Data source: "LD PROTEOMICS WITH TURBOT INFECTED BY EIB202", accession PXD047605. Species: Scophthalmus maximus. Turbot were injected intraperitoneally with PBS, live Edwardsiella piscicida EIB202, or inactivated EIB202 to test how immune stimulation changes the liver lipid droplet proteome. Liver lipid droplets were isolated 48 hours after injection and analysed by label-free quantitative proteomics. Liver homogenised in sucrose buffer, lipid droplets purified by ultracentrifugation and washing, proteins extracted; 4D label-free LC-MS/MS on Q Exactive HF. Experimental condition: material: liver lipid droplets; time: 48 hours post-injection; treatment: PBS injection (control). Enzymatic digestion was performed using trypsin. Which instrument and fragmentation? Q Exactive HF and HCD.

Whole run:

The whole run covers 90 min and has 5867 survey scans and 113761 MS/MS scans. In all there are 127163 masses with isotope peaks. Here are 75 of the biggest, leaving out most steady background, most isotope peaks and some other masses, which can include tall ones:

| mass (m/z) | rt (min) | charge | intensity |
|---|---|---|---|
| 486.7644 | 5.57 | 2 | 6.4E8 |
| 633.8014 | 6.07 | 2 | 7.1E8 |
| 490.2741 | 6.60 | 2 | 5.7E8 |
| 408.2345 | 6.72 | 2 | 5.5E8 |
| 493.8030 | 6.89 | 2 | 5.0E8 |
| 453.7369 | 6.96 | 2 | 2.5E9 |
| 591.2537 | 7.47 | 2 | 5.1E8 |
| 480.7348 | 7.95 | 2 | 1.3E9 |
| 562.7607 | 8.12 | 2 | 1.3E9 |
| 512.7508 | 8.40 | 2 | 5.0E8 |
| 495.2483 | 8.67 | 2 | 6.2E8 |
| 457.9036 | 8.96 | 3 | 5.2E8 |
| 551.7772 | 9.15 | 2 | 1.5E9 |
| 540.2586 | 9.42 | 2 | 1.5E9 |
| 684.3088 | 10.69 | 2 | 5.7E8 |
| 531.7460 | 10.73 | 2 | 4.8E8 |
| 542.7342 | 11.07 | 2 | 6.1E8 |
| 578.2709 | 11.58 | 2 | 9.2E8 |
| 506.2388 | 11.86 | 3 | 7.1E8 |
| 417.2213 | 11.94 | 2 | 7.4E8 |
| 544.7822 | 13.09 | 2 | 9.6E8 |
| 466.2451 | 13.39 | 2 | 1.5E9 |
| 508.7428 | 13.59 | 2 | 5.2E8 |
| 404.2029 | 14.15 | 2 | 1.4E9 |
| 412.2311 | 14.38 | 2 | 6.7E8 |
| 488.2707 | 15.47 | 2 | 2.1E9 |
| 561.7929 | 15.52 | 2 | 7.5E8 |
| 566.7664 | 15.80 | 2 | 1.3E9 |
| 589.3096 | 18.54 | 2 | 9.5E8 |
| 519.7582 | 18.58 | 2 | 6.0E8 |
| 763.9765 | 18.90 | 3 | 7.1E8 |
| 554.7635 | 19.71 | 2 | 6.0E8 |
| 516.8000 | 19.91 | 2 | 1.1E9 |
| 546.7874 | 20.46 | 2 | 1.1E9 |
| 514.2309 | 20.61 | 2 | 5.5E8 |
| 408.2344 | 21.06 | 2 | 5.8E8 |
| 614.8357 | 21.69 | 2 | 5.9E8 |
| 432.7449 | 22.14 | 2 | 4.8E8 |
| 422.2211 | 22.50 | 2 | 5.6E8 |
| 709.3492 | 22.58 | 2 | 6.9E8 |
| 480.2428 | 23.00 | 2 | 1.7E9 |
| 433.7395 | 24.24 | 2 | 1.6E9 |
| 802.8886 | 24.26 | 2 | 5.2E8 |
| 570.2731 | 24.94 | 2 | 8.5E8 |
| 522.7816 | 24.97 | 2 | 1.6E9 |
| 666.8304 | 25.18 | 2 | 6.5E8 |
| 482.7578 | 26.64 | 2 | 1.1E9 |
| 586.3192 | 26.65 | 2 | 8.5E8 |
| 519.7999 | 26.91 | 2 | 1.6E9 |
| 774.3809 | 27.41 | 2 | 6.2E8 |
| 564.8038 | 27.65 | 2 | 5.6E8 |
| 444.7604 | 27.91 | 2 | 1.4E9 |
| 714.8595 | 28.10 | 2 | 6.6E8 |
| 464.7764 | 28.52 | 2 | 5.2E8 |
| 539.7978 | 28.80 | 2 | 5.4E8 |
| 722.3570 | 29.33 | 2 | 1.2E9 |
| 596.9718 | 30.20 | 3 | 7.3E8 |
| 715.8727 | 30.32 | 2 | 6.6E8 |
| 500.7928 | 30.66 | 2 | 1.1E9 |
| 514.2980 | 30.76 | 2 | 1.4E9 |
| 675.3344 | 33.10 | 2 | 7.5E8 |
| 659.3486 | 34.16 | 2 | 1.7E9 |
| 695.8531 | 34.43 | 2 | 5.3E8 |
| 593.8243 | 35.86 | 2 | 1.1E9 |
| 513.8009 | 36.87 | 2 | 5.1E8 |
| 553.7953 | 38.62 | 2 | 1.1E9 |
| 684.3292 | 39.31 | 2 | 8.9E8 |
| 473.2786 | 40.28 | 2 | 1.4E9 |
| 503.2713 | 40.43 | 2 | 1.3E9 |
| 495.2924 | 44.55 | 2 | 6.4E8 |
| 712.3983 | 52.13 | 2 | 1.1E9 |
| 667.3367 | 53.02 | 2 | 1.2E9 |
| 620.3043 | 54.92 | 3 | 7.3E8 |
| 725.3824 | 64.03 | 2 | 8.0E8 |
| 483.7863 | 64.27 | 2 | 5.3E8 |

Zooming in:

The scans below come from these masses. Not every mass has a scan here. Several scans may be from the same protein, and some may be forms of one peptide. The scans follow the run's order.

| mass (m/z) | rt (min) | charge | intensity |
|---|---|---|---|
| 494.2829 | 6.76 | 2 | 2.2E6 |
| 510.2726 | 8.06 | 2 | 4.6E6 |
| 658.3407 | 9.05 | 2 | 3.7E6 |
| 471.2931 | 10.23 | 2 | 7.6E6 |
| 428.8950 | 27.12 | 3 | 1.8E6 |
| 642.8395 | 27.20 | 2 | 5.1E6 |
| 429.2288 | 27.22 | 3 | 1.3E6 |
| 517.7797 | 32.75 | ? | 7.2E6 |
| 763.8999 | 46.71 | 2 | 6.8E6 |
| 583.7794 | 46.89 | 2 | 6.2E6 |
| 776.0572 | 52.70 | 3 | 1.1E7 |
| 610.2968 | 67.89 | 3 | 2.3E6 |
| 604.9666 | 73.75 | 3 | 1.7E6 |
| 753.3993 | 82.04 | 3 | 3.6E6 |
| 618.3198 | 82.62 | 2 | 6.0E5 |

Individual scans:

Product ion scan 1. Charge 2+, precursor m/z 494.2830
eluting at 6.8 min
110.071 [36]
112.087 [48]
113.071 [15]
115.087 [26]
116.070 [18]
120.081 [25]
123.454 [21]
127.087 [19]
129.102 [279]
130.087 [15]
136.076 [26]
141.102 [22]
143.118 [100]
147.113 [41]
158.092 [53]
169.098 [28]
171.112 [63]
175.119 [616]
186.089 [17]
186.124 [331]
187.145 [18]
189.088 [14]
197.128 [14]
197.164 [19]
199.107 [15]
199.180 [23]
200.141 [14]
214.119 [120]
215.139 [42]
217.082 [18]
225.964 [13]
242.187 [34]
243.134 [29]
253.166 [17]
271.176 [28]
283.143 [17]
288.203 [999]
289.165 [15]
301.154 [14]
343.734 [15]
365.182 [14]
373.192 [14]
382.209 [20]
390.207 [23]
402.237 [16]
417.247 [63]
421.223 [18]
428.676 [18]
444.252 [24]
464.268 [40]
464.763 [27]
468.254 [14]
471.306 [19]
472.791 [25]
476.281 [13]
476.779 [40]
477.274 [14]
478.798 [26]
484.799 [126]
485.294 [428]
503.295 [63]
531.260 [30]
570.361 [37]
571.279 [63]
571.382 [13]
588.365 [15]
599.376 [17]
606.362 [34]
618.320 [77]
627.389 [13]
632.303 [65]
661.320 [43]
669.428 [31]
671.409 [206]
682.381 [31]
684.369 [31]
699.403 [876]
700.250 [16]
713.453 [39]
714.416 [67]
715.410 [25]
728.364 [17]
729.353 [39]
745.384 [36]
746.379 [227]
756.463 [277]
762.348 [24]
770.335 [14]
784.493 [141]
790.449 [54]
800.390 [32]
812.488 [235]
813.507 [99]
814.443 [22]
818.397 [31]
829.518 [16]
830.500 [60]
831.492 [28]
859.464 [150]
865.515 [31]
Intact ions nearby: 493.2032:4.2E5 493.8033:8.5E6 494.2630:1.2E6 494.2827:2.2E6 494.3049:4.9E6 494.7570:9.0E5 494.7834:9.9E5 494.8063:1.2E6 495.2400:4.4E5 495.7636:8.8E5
What each peak is: 112.087 R-17 immonium; 158.092 y_1-17; 175.119 y_1; 242.187 b_2; 289.165 y_2; 301.154 y_5-17^2+; 365.182 y_6-17^2+; 390.207 y_3; 503.295 y_4; 618.320 y_5; 671.409 a_6; 682.381 b_6-17; 699.403 b_6; 728.364 y_6-18; 729.353 y_6-17; 746.379 y_6; 859.464 y_7
Putative peptide: KLQDLTNR (high, 99%)

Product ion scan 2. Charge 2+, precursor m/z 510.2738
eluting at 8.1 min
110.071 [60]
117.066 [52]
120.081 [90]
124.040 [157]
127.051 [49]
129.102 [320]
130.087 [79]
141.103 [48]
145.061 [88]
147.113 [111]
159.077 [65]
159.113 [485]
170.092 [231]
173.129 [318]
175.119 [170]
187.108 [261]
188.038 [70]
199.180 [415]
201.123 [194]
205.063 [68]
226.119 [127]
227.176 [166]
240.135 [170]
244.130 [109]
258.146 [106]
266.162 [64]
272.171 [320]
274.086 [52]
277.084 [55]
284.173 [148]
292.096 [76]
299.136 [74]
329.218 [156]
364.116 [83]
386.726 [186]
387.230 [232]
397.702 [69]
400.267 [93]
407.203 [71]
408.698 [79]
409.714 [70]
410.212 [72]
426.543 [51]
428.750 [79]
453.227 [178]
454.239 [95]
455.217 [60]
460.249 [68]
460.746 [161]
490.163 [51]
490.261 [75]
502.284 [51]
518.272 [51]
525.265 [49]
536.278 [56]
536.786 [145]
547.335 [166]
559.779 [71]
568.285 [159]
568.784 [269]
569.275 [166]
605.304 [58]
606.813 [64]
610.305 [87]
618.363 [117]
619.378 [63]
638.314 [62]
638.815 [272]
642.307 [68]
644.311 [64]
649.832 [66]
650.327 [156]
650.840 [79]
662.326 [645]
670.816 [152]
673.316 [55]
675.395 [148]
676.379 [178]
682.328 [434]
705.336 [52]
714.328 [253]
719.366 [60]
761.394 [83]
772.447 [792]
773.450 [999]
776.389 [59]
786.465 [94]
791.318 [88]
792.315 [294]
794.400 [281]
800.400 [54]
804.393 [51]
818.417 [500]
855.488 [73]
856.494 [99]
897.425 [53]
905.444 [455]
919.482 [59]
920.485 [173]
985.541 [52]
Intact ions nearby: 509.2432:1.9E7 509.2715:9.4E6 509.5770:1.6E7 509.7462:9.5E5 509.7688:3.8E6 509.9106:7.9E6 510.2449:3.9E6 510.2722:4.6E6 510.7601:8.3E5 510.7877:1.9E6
What each peak is: 110.071 H immonium; 120.081 F immonium; 129.102 y_1-18; 130.087 y_1-17; 147.113 y_1; 173.129 a_2; 201.123 b_2; 226.119 internal SGV-18; 240.135 b_3-18; 244.130 internal SGV; 258.146 b_3; 266.162 y_2-18; 284.173 y_2; 409.714 y_8^2+; 410.212 y_8^2+ isotope; 453.227 y_9^2+; 518.272 y_4; 605.304 y_5; 644.311 y_6-18; 662.326 y_6; 761.394 y_7; 800.400 y_8-18; 818.417 y_8; 905.444 y_9
Putative peptide: LSGVGSSFHK with an M+1 precursor (high, 99%)

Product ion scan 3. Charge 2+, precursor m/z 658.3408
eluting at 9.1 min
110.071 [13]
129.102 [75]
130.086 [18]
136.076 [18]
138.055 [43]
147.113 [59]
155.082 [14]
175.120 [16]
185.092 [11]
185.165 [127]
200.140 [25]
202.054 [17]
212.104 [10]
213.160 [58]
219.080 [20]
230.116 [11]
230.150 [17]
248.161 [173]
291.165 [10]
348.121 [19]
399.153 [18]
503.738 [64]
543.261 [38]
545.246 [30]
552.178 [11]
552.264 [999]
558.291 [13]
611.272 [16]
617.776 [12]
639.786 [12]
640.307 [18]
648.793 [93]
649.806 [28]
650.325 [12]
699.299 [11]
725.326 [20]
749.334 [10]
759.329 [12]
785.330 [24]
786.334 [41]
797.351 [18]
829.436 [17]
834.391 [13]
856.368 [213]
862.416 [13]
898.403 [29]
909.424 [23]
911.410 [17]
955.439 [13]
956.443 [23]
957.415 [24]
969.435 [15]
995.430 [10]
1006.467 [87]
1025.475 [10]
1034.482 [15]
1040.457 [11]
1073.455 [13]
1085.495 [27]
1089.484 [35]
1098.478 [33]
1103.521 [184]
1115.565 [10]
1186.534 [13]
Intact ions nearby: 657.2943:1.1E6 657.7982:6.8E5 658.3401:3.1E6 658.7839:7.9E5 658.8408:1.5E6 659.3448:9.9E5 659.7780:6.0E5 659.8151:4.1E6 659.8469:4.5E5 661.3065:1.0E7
What each peak is: 129.102 y_1-18; 130.086 y_1-17; 147.113 y_1; 185.165 a_2; 213.160 b_2; 230.150 y_2-18; 248.161 y_2; 503.738 y_9^2+; 543.261 y_10-18^2+; 552.264 y_10^2+; 909.424 y_8; 1006.467 y_9; 1103.521 y_10
Putative peptide: VIPPTQESTDTK (fairly high, 90%)

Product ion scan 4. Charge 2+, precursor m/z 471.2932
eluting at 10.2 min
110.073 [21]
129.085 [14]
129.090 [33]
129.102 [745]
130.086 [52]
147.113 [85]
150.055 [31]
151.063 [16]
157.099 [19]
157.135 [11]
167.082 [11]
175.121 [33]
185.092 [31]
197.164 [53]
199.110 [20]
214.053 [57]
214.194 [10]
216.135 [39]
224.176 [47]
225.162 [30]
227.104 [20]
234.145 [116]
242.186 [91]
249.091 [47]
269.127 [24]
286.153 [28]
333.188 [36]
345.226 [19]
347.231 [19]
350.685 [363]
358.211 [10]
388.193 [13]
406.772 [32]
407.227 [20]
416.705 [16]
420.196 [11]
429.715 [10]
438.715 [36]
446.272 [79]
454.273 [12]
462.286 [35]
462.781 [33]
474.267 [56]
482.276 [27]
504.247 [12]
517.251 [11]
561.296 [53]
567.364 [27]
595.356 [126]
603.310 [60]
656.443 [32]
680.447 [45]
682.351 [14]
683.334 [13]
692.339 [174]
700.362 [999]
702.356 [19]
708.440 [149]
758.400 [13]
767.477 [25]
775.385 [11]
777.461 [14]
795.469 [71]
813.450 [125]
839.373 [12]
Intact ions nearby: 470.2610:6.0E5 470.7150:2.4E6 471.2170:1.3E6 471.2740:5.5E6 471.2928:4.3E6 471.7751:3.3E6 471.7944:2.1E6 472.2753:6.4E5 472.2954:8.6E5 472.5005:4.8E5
What each peak is: 129.102 y_1-18; 130.086 y_1-17; 147.113 y_1; 216.135 y_2-18; 234.145 y_2; 269.127 b_2-17; 286.153 b_2; 347.231 y_3; 406.772 y_7^2+; 462.286 prec-18^2+; 462.781 prec-17^2+; 482.276 b_4; 567.364 a_5; 595.356 b_5; 656.443 y_6; 680.447 a_6; 708.440 b_6; 767.477 a_7; 777.461 b_7-18; 795.469 b_7
Putative peptide: ERPVLLSK (high, 99%)
Probably co-isolated: TM(+15.99)MDIGTR [z=2] - 175.121 y_1; 249.091 b_2; 333.188 y_3; 446.272 y_4; 561.296 y_5; 692.339 y_6; 839.373 y_7

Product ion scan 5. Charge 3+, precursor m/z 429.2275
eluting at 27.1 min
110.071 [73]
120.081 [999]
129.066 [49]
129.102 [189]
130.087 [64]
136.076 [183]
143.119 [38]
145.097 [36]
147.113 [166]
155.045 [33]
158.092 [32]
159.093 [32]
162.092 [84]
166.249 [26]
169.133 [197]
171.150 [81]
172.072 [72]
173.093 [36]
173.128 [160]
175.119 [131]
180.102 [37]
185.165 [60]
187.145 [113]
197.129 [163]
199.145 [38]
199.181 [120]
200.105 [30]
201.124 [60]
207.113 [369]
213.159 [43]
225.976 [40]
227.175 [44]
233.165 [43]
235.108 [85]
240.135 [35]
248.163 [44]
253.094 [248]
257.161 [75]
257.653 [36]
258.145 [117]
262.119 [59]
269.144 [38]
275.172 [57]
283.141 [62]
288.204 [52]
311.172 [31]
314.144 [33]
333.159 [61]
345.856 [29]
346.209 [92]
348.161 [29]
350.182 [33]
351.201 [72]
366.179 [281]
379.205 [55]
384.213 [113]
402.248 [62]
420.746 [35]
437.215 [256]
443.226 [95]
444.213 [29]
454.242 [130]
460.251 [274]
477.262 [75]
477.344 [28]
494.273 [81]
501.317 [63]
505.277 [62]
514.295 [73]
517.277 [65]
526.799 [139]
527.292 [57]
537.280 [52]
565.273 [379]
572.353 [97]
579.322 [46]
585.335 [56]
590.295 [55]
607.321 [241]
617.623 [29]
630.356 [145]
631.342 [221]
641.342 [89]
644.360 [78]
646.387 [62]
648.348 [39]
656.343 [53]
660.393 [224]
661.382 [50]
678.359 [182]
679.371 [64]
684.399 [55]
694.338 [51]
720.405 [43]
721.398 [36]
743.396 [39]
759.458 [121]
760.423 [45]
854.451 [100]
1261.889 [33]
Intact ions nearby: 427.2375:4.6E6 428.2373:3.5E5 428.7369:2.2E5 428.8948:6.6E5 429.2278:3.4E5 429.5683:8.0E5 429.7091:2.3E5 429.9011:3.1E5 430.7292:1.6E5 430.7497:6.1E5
What each peak is: 110.071 H immonium; 120.081 F immonium; 129.102 y_1-18; 130.087 y_1-17; 147.113 y_1; 253.094 b_2; 257.161 y_2-18; 258.145 y_2-17; 275.172 y_2; 283.141 b_5^2+; 314.144 internal NAQ; 333.159 internal FNA; 346.209 y_3; 366.179 b_3; 437.215 b_4; 443.226 y_4-17; 460.251 y_4; 537.280 a_5; 565.273 b_5; 590.295 y_5-17; 607.321 y_5; 678.359 b_6; 720.405 y_6
Putative peptide: DHLAQLFNAQK with an M+1 precursor (high, 99%)

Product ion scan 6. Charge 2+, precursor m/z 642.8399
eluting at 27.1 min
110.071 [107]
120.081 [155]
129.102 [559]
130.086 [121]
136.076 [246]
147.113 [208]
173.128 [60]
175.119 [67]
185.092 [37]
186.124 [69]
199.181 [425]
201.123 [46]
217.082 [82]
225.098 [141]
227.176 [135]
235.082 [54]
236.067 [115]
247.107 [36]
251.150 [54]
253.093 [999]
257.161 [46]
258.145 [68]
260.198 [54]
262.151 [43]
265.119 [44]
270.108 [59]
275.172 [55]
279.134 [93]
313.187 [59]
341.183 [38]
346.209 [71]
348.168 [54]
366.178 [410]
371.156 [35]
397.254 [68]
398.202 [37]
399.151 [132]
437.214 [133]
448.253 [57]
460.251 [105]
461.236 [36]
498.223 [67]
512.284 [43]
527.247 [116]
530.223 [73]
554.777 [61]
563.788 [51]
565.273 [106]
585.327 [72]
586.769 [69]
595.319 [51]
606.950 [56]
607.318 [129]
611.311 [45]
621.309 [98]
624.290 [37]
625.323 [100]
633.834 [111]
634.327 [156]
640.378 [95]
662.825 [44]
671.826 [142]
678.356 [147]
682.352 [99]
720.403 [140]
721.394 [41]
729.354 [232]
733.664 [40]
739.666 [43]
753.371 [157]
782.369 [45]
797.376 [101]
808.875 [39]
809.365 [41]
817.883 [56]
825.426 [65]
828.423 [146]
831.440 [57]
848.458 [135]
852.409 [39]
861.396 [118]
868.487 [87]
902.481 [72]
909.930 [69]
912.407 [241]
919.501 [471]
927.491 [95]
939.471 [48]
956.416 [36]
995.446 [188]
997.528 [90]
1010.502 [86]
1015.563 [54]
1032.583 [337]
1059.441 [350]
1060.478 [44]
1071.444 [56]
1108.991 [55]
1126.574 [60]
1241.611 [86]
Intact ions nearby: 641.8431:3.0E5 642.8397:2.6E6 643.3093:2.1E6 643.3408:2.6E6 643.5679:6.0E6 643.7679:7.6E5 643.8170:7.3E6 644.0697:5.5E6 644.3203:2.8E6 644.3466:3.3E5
What each peak is: 110.071 H immonium; 120.081 F immonium; 129.102 y_1-18; 130.086 y_1-17; 147.113 y_1; 225.098 a_2; 235.082 b_2-18; 251.150 internal HL; 253.093 b_2; 257.161 y_2-18; 258.145 y_2-17; 275.172 y_2; 313.187 internal LAQ; 346.209 y_3; 348.168 b_3-18; 366.178 b_3; 437.214 b_4; 460.251 y_4; 461.236 b_8-18^2+; 565.273 b_5; 585.327 y_10^2+; 607.318 y_5; 633.834 prec-18^2+; 634.327 prec-17^2+; 678.356 b_6; 720.403 y_6; 825.426 b_7; 831.440 y_7-17; 848.458 y_7; 902.481 y_8-17; 919.501 y_8; 939.471 b_8; 1010.502 b_9; 1015.563 y_9-17; 1032.583 y_9
Putative peptide: DHLAQLFNAQK (high, 99%)
Probably co-isolated: LIM(+15.99)DDSFSVSR [z=2] - 175.119 y_1; 227.176 b_2; 262.151 y_2; 448.253 y_4; 595.319 y_5; 682.352 y_6; 797.376 y_7; 912.407 y_8; 1059.441 y_9

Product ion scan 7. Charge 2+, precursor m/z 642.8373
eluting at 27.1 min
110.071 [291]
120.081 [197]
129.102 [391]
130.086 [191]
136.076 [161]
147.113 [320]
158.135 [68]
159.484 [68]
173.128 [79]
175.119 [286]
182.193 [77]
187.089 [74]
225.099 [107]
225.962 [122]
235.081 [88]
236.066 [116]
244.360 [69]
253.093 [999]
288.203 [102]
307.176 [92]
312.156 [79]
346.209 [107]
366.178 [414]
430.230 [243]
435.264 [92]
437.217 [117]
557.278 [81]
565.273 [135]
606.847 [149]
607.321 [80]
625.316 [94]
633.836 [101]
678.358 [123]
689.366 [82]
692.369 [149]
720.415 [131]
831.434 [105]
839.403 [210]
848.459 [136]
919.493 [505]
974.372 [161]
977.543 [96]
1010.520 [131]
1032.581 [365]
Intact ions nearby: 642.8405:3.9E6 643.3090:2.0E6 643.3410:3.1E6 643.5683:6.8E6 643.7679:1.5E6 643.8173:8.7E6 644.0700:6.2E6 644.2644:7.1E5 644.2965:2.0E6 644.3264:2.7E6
The same precursor as scan 6 and at about the same time. The peaks in common include that scan's b_9, y_1, y_3, y_5, y_6, y_7, y_8 and y_9.
What each peak is: 110.071 H immonium; 120.081 F immonium; 129.102 y_1-18; 130.086 y_1-17; 147.113 y_1; 225.099 a_2; 235.081 b_2-18; 253.093 b_2; 346.209 y_3; 366.178 b_3; 437.217 b_4; 565.273 b_5; 607.321 y_5; 633.836 prec-18^2+; 678.358 b_6; 720.415 y_6; 831.434 y_7-17; 848.459 y_7; 919.493 y_8; 1010.520 b_9; 1032.581 y_9
Putative peptide: DHLAQLFNAQK (high, 99%)

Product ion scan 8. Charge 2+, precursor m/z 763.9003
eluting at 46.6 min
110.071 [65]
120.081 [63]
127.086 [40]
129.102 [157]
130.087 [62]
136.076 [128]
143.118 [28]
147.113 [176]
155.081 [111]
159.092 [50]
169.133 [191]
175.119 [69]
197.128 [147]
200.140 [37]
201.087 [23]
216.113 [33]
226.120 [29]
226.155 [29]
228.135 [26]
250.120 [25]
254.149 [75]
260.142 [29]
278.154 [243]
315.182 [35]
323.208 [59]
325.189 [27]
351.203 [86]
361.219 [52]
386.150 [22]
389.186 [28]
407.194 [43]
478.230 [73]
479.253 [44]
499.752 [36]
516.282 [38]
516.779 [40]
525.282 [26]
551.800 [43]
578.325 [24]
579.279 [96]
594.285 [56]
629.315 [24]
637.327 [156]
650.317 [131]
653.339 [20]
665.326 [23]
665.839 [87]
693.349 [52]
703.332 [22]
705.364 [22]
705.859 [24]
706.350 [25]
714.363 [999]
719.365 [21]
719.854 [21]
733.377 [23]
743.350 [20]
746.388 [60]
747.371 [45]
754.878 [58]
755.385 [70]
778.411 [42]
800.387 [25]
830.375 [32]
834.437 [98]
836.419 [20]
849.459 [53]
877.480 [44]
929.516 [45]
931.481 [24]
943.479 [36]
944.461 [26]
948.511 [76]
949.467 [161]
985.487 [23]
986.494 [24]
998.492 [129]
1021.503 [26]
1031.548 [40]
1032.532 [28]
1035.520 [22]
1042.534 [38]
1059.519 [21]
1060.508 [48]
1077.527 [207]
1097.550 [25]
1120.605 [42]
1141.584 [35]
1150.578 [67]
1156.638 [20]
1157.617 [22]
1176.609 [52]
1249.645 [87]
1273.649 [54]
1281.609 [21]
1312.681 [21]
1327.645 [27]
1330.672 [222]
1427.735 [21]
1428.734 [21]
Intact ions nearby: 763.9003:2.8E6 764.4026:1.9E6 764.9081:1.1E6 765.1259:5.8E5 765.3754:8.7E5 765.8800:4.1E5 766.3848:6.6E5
What each peak is: 127.086 internal PG-28; 129.102 y_1-18; 130.087 y_1-17; 147.113 y_1; 155.081 internal PG; 169.133 a_2; 197.128 b_2; 200.140 internal VQ-28; 201.087 internal AE; 226.155 a_3; 228.135 internal VQ; 254.149 b_3; 260.142 y_2-18; 278.154 y_2; 323.208 a_4; 325.189 internal PVQ; 351.203 b_4; 389.186 y_3-18; 407.194 y_3; 478.230 y_4; 578.325 b_6; 579.279 y_5; 594.285 internal PGPVQD; 637.327 y_12^2+; 650.317 y_6; 665.839 y_13^2+; 693.349 b_7; 705.364 y_14-18^2+; 705.859 y_14-17^2+; 714.363 y_14^2+; 746.388 b_8-18; 747.371 b_8-17; 755.385 prec-17^2+; 834.437 y_8; 877.480 b_9; 931.481 b_10-17; 948.511 b_10; 949.467 y_9; 1031.548 b_11-18; 1032.532 b_11-17; 1059.519 y_10-18; 1060.508 y_10-17; 1077.527 y_10; 1120.605 b_12; 1176.609 y_11; 1249.645 b_13; 1273.649 y_12; 1330.672 y_13; 1427.735 y_14; 1428.734 y_14 isotope
Putative peptide: VPGPVQDALATAEMK (high, 99%)

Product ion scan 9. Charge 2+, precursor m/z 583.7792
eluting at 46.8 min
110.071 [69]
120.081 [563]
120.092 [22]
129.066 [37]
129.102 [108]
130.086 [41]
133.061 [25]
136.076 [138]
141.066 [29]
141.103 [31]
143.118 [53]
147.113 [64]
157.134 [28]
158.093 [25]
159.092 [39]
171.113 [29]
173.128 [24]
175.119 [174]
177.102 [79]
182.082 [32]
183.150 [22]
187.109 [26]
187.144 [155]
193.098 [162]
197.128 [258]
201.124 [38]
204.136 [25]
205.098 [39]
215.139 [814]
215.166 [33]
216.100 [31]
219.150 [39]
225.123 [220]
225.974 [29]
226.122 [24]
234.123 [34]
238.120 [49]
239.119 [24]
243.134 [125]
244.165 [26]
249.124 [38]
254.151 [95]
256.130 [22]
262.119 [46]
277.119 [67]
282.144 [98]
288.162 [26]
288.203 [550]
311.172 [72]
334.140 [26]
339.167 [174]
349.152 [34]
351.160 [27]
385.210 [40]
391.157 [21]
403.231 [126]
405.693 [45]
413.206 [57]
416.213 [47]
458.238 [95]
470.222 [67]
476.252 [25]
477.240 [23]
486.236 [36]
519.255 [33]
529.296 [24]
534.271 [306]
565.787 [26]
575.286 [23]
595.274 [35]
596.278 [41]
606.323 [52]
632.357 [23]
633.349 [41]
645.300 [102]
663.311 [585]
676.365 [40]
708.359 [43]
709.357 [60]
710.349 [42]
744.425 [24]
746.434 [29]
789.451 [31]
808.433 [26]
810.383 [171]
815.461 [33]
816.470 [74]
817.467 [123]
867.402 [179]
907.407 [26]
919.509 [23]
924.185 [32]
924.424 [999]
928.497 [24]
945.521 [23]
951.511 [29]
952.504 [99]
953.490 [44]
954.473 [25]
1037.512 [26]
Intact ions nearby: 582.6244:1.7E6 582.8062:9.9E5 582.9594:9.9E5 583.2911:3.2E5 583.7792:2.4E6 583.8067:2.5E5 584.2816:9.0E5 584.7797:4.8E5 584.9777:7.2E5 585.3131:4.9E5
What each peak is: 120.081 F immonium; 143.118 internal LG-28; 158.093 y_1-17; 171.113 internal LG; 175.119 y_1; 177.102 internal GF-28; 205.098 internal GF; 215.139 a_2; 225.123 b_2-18; 243.134 b_2; 249.124 internal FE-28; 262.119 internal GGF; 277.119 internal FE; 282.144 b_3-18; 288.203 y_2; 334.140 internal GFE; 339.167 b_4-18; 403.231 y_3; 405.693 y_6^2+; 486.236 b_5-18; 519.255 y_9^2+; 534.271 y_4; 645.300 y_5-18; 663.311 y_5; 810.383 y_6; 867.402 y_7; 907.407 y_8-17; 924.424 y_8; 1037.512 y_9
Putative peptide: ELGGFEMDLR (high, 99%)
Probably co-isolated: SGAYLFLPDGK [z=2] - 147.113 y_1; 204.136 y_2; 216.100 b_3; 416.213 y_4; 529.296 y_5; 676.365 y_6; 789.451 y_7

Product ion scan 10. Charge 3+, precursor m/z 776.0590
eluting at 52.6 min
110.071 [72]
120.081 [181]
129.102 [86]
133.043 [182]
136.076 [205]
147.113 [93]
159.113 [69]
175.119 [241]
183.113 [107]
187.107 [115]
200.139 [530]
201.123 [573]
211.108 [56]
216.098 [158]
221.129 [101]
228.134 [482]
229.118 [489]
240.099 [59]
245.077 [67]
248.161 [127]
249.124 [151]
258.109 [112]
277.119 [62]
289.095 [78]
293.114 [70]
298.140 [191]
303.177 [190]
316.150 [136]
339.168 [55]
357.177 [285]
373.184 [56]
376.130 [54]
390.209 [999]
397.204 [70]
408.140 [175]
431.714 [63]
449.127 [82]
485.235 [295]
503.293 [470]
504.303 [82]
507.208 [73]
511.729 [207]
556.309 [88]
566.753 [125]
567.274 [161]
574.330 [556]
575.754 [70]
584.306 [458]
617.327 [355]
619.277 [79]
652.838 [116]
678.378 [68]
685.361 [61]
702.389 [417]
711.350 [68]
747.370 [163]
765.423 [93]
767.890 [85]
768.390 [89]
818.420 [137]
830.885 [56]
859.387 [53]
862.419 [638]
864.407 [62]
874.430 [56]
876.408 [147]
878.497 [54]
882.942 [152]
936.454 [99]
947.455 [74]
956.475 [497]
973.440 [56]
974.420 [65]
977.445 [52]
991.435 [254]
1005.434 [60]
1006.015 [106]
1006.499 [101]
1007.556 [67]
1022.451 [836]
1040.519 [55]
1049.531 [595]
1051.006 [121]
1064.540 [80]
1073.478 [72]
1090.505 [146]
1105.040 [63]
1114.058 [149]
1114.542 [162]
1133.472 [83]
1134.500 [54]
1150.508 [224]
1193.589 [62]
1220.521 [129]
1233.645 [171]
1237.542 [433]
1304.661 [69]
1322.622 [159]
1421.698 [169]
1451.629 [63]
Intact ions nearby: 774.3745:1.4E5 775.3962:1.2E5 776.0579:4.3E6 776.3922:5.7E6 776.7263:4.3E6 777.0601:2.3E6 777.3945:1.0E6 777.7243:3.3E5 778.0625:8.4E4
What each peak is: 120.081 F immonium; 129.102 y_1-18; 147.113 y_1; 201.123 a_2; 211.108 b_2-18; 229.118 b_2; 248.161 y_2; 298.140 b_3-18; 316.150 b_3; 397.204 b_4-18; 678.378 y_6; 711.350 y_12^2+; 767.890 y_13^2+; 768.390 y_13^2+ isotope; 818.420 y_14^2+; 874.430 y_15-17^2+; 882.942 y_15^2+; 936.454 y_8; 947.455 y_16-18^2+; 956.475 y_16^2+; 1006.015 y_17^2+; 1040.519 y_18-18^2+; 1049.531 y_18^2+; 1064.540 y_9; 1105.040 y_19-18^2+; 1114.058 y_19^2+; 1193.589 y_10; 1322.622 y_11; 1421.698 y_12
Putative peptide: VESVFETIVEEKEEESTLTK (high, 99%)
Probably co-isolated: NLEQVYEDVSQC(+57.02)C(+57.02)QALSQR [z=3] - 175.119 y_1; 228.134 b_2; 303.177 y_2; 357.177 b_3; 390.209 y_3; 485.235 b_4; 503.293 y_4; 574.330 y_5; 584.306 b_5; 702.389 y_6; 747.370 b_6; 862.419 y_7; 876.408 b_7; 991.435 b_8; 1022.451 y_8; 1090.505 b_9; 1150.508 y_9; 1237.542 y_10; 1451.629 y_12

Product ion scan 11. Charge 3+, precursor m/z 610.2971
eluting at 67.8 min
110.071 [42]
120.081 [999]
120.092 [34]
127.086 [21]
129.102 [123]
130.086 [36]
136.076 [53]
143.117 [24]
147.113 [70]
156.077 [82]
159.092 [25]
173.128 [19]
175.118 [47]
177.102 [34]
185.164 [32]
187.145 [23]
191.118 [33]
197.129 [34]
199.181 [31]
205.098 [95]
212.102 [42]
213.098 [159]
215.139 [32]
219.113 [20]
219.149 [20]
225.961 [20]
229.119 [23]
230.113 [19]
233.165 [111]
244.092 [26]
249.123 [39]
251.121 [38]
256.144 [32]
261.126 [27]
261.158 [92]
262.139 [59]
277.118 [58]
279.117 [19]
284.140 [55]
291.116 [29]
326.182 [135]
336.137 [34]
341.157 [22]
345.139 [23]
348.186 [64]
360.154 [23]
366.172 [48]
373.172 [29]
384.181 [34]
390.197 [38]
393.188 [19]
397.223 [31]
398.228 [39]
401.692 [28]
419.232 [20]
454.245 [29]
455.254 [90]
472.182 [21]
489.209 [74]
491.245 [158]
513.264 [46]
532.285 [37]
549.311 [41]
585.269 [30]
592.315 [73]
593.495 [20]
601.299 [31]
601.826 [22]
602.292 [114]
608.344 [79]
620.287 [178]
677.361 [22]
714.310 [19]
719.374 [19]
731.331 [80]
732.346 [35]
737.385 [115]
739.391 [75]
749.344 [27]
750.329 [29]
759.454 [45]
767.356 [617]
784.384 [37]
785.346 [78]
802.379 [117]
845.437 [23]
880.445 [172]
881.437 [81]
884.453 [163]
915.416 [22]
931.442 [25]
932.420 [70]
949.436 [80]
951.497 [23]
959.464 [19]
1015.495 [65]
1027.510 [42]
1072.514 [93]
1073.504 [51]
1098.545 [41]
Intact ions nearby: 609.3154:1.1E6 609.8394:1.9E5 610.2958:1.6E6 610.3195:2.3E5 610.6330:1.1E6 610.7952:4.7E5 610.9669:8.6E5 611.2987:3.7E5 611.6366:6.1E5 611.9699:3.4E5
What each peak is: 120.081 F immonium; 129.102 y_1-18; 130.086 y_1-17; 147.113 y_1; 191.118 internal AF-28; 197.129 b_2-64; 212.102 internal TQ-18; 219.113 internal AF; 230.113 internal TQ; 233.165 internal FI-28; 244.092 internal QD; 249.123 internal FE-28; 261.126 b_2; 261.158 internal FI; 262.139 y_2; 277.118 internal FE; 345.139 internal TQD; 373.172 y_3-17; 384.181 y_6^2+; 390.197 y_3; 472.182 b_4-17; 489.209 b_4; 491.245 y_4; 585.269 b_5-17; 602.292 b_5; 620.287 y_5; 714.310 b_6-17; 731.331 b_6; 749.344 y_6-18; 750.329 y_6-17; 767.356 y_6; 785.346 b_7-17; 802.379 b_7; 880.445 y_7; 931.442 b_8-18; 932.420 b_8-17; 949.436 b_8; 1027.510 y_8; 1098.545 y_9
Putative peptide: M(+15.99)LNNLEAFIFETQDK (high, 99%)

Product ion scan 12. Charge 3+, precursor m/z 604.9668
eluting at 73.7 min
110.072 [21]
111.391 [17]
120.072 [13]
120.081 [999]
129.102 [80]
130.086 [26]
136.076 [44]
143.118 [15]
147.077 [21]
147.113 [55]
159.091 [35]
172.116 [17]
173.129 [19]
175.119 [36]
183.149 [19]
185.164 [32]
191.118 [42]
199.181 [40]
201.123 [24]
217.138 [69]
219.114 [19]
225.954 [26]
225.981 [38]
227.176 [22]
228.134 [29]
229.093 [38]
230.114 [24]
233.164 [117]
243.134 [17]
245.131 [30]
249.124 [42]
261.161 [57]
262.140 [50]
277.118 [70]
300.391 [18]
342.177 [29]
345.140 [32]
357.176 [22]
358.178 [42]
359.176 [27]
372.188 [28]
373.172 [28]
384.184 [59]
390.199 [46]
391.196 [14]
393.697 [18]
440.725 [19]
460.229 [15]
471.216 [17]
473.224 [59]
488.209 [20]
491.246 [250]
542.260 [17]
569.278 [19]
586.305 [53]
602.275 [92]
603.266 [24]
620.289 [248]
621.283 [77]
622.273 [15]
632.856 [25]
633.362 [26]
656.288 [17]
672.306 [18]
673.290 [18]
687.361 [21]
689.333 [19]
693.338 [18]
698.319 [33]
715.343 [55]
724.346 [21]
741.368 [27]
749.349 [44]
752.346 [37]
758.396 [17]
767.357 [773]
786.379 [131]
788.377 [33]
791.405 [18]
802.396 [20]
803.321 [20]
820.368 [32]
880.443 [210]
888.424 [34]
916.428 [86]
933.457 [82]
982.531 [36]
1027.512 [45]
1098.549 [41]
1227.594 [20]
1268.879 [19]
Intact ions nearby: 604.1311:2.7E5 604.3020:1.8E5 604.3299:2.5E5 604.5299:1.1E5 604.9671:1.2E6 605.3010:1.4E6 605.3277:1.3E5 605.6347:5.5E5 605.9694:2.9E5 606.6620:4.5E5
Relative to scan 11, the neutral mass is about 15.99 Da lighter. Recurring here: that scan's y_3, y_4, y_5, y_6, y_6^2+, y_7, y_8 and y_9. Shifted by that mass: that scan's b_2 to 245.131, b_4 to 473.224, b_5 to 586.305, b_6 to 715.343, b_7 to 786.379.
What each peak is: 120.081 F immonium; 129.102 y_1-18; 130.086 y_1-17; 147.113 y_1; 191.118 internal AF-28; 217.138 a_2; 219.114 internal AF; 228.134 internal LN; 229.093 internal NN; 230.114 internal TQ; 233.164 internal FI-28; 243.134 internal LE; 245.131 b_2; 249.124 internal FE-28; 261.161 internal FI; 262.140 y_2; 277.118 internal FE; 342.177 internal LNN; 345.140 internal TQD; 357.176 internal NLE; 359.176 b_3; 372.188 y_3-18; 373.172 y_3-17; 384.184 y_6^2+; 390.199 y_3; 440.725 y_7^2+; 473.224 b_4; 491.246 y_4; 569.278 b_5-17; 586.305 b_5; 602.275 y_5-18; 603.266 y_5-17; 620.289 y_5; 698.319 b_6-17; 715.343 b_6; 749.349 y_6-18; 767.357 y_6; 786.379 b_7; 880.443 y_7; 916.428 b_8-17; 933.457 b_8; 1027.512 y_8; 1098.549 y_9; 1227.594 y_10
Putative peptide: MLNNLEAFIFETQDK (high, 99%)

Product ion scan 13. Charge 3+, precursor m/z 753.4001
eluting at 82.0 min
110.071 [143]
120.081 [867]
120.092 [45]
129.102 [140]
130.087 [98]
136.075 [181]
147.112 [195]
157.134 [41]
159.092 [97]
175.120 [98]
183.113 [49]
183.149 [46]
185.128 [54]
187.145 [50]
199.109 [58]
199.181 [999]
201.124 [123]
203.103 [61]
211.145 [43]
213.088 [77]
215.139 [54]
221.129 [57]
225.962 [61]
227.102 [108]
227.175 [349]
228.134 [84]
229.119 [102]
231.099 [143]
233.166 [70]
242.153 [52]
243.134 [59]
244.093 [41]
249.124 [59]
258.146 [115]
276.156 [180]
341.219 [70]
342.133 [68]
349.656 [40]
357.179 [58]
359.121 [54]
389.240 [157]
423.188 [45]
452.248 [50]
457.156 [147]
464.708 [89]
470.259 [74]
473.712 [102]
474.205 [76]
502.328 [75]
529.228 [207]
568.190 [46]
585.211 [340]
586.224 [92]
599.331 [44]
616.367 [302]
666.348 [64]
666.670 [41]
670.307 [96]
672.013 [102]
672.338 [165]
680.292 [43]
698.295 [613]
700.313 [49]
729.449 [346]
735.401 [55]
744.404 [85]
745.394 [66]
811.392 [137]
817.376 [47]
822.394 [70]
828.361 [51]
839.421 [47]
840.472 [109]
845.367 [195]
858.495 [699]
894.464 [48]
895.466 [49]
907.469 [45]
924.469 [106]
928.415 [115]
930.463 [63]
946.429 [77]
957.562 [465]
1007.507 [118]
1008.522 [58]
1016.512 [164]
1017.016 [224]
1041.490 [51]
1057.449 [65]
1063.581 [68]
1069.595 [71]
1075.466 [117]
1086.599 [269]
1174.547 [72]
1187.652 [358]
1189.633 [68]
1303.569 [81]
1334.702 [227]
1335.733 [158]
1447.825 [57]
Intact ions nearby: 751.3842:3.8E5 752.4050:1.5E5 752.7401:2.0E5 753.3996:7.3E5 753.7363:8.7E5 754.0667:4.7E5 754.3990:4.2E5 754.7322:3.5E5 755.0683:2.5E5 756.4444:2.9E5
What each peak is: 120.081 F immonium; 129.102 y_1-18; 130.087 y_1-17; 147.112 y_1; 183.149 internal IP-28; 199.109 internal PE-28; 199.181 a_2; 201.124 internal EV-28; 203.103 internal TE-28; 211.145 internal IP; 213.088 internal TE-18; 215.139 internal EL-28; 221.129 internal FT-28; 227.102 internal PE; 227.175 b_2; 228.134 internal LN; 229.119 internal EV; 231.099 internal TE; 243.134 internal EL; 244.093 internal DQ; 249.124 internal FT; 258.146 y_2-18; 276.156 y_2; 341.219 internal LNL; 342.133 internal PED; 357.179 internal DQI; 359.121 internal DDQ; 389.240 y_3; 457.156 internal PEDD; 470.259 internal ELNL; 502.328 y_4; 585.211 internal PEDDQ; 616.367 y_5; 698.295 internal PEDDQI; 729.449 y_6; 811.392 b_7; 858.495 y_7; 894.464 y_15-18^2+; 924.469 b_8; 957.562 y_8; 1007.507 y_17-18^2+; 1016.512 y_17^2+; 1017.016 y_17^2+ isotope; 1086.599 y_9; 1187.652 y_10
Putative peptide: LIPEDDQIFTEVELNLLEK (high, 99%)

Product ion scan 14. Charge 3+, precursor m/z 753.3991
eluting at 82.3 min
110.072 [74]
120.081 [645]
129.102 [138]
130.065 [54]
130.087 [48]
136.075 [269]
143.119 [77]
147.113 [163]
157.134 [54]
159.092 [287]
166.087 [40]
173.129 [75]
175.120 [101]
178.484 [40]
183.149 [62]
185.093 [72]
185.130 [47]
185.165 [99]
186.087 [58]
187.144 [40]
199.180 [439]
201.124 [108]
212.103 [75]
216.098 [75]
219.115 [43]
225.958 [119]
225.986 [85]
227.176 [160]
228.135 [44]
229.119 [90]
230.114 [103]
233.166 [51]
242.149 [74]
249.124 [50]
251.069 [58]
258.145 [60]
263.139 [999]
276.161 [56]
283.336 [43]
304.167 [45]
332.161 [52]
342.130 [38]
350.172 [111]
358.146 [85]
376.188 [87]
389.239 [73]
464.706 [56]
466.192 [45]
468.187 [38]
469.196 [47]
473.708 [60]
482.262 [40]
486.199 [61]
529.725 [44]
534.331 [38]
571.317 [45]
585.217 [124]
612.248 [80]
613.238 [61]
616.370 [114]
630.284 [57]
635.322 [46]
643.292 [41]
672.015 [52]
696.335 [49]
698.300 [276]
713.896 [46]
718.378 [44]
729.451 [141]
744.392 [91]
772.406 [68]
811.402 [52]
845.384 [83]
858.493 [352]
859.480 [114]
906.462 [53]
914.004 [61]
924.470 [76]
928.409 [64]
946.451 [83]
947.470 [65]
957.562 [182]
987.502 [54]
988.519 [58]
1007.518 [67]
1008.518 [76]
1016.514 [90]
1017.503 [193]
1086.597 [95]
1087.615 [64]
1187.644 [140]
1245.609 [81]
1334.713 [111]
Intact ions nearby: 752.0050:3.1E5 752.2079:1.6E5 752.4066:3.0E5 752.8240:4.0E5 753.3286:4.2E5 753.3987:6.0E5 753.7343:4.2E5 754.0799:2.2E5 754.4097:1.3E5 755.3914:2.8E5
Same precursor as scan 13 and at about the same time. Shared peaks include that scan's y_3, y_5, y_6, y_7, y_8, y_9, y_10 and y_17^2+.
What each peak is: 120.081 F immonium; 129.102 y_1-18; 130.087 y_1-17; 147.113 y_1; 199.180 a_2; 227.176 b_2; 258.145 y_2-18; 342.130 internal PED; 389.239 y_3; 585.217 internal PEDDQ; 616.370 y_5; 698.300 internal PEDDQI; 729.451 y_6; 858.493 y_7; 906.462 b_8-18; 924.470 b_8; 957.562 y_8; 1007.518 y_17-18^2+; 1016.514 y_17^2+; 1086.597 y_9; 1187.644 y_10; 1334.713 y_11
Putative peptide: LIPEDDQIFTEVELNLLEK (high, 99%)

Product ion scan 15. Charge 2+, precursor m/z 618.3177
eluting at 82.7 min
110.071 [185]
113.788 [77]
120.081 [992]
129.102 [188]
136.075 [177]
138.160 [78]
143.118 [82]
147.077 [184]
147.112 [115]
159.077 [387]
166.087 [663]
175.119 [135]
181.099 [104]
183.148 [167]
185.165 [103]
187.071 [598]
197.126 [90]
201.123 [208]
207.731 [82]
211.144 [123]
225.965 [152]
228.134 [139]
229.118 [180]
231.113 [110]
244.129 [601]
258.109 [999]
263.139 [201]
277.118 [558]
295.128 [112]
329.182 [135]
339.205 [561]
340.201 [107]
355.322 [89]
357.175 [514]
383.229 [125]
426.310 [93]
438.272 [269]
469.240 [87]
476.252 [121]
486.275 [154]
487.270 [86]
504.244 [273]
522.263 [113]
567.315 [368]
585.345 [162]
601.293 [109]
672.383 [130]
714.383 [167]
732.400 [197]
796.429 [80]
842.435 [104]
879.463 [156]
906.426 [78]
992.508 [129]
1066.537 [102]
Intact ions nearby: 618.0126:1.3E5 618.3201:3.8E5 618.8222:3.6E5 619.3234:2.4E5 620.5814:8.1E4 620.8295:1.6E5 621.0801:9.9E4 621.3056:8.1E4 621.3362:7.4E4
What each peak is: 120.081 F immonium; 159.077 a_2; 166.087 y_1; 183.148 internal PI-28; 187.071 b_2; 201.123 internal VE-28; 211.144 internal PI; 228.134 internal QV; 229.118 internal VE; 258.109 b_3; 277.118 y_2-18; 295.128 y_2; 329.182 a_4; 339.205 internal PIQ; 357.175 b_4; 438.272 internal PIQV; 476.252 a_5; 486.275 internal FPIQ; 504.244 b_5; 522.263 y_4; 567.315 internal PIQVE; 601.293 b_6; 714.383 b_7; 732.400 y_6; 842.435 b_8; 879.463 y_7
Putative peptide: DAAVFPIQVEF (high, 99%)

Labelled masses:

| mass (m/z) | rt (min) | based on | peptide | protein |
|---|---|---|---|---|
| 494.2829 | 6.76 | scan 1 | KLQDLTNR | Hypoxia up-regulated protein 1 (A0A6A4T6F6) |
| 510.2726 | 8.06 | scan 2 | LSGVGSSFHK with an M+1 precursor | Hypoxia up-regulated protein 1 (A0A6A4T6F6) |
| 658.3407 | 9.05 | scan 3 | VIPPTQESTDTK | Hypoxia up-regulated protein 1 (A0A6A4T6F6) |
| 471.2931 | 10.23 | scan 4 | ERPVLLSK | Hypoxia up-regulated protein 1 (A0A6A4T6F6) |
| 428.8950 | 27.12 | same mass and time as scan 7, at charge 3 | DHLAQLFNAQK | Hypoxia up-regulated protein 1 (A0A6A4T6F6) |
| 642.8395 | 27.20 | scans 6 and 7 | DHLAQLFNAQK | Hypoxia up-regulated protein 1 (A0A6A4T6F6) |
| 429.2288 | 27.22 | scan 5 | DHLAQLFNAQK with an M+1 precursor | Hypoxia up-regulated protein 1 (A0A6A4T6F6) |
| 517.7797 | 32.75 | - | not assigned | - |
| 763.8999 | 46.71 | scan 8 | VPGPVQDALATAEMK | Hypoxia up-regulated protein 1 (A0A6A4T6F6) |
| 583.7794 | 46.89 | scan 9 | ELGGFEMDLR | Hypoxia up-regulated protein 1 (A0A6A4T6F6) |
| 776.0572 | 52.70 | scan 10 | VESVFETIVEEKEEESTLTK | Hypoxia up-regulated protein 1 (A0A6A4T6F6) |
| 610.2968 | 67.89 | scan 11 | M(+15.99)LNNLEAFIFETQDK | Hypoxia up-regulated protein 1 (A0A6A4T6F6) |
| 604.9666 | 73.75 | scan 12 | MLNNLEAFIFETQDK | Hypoxia up-regulated protein 1 (A0A6A4T6F6) |
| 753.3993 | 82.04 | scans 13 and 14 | LIPEDDQIFTEVELNLLEK | Hypoxia up-regulated protein 1 (A0A6A4T6F6) |
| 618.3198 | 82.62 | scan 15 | DAAVFPIQVEF | Hypoxia up-regulated protein 1 (A0A6A4T6F6) |

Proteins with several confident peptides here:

- Scans 1, 2, 3, 4, 5, 6, 7, 8, 9, 10, 11, 12, 13, 14 and 15: 11 peptides of Hypoxia up-regulated protein 1 (F2P81_009228, A0A6A4T6F6). These scans cover residues 1155-1164, 1167-1177, 1243-1257, 1323-1333, 1404-1413, 1439-1458, 1594-1601, 1611-1625, 1713-1731, 1754-1761 and 1812-1823 of its 1876 residues.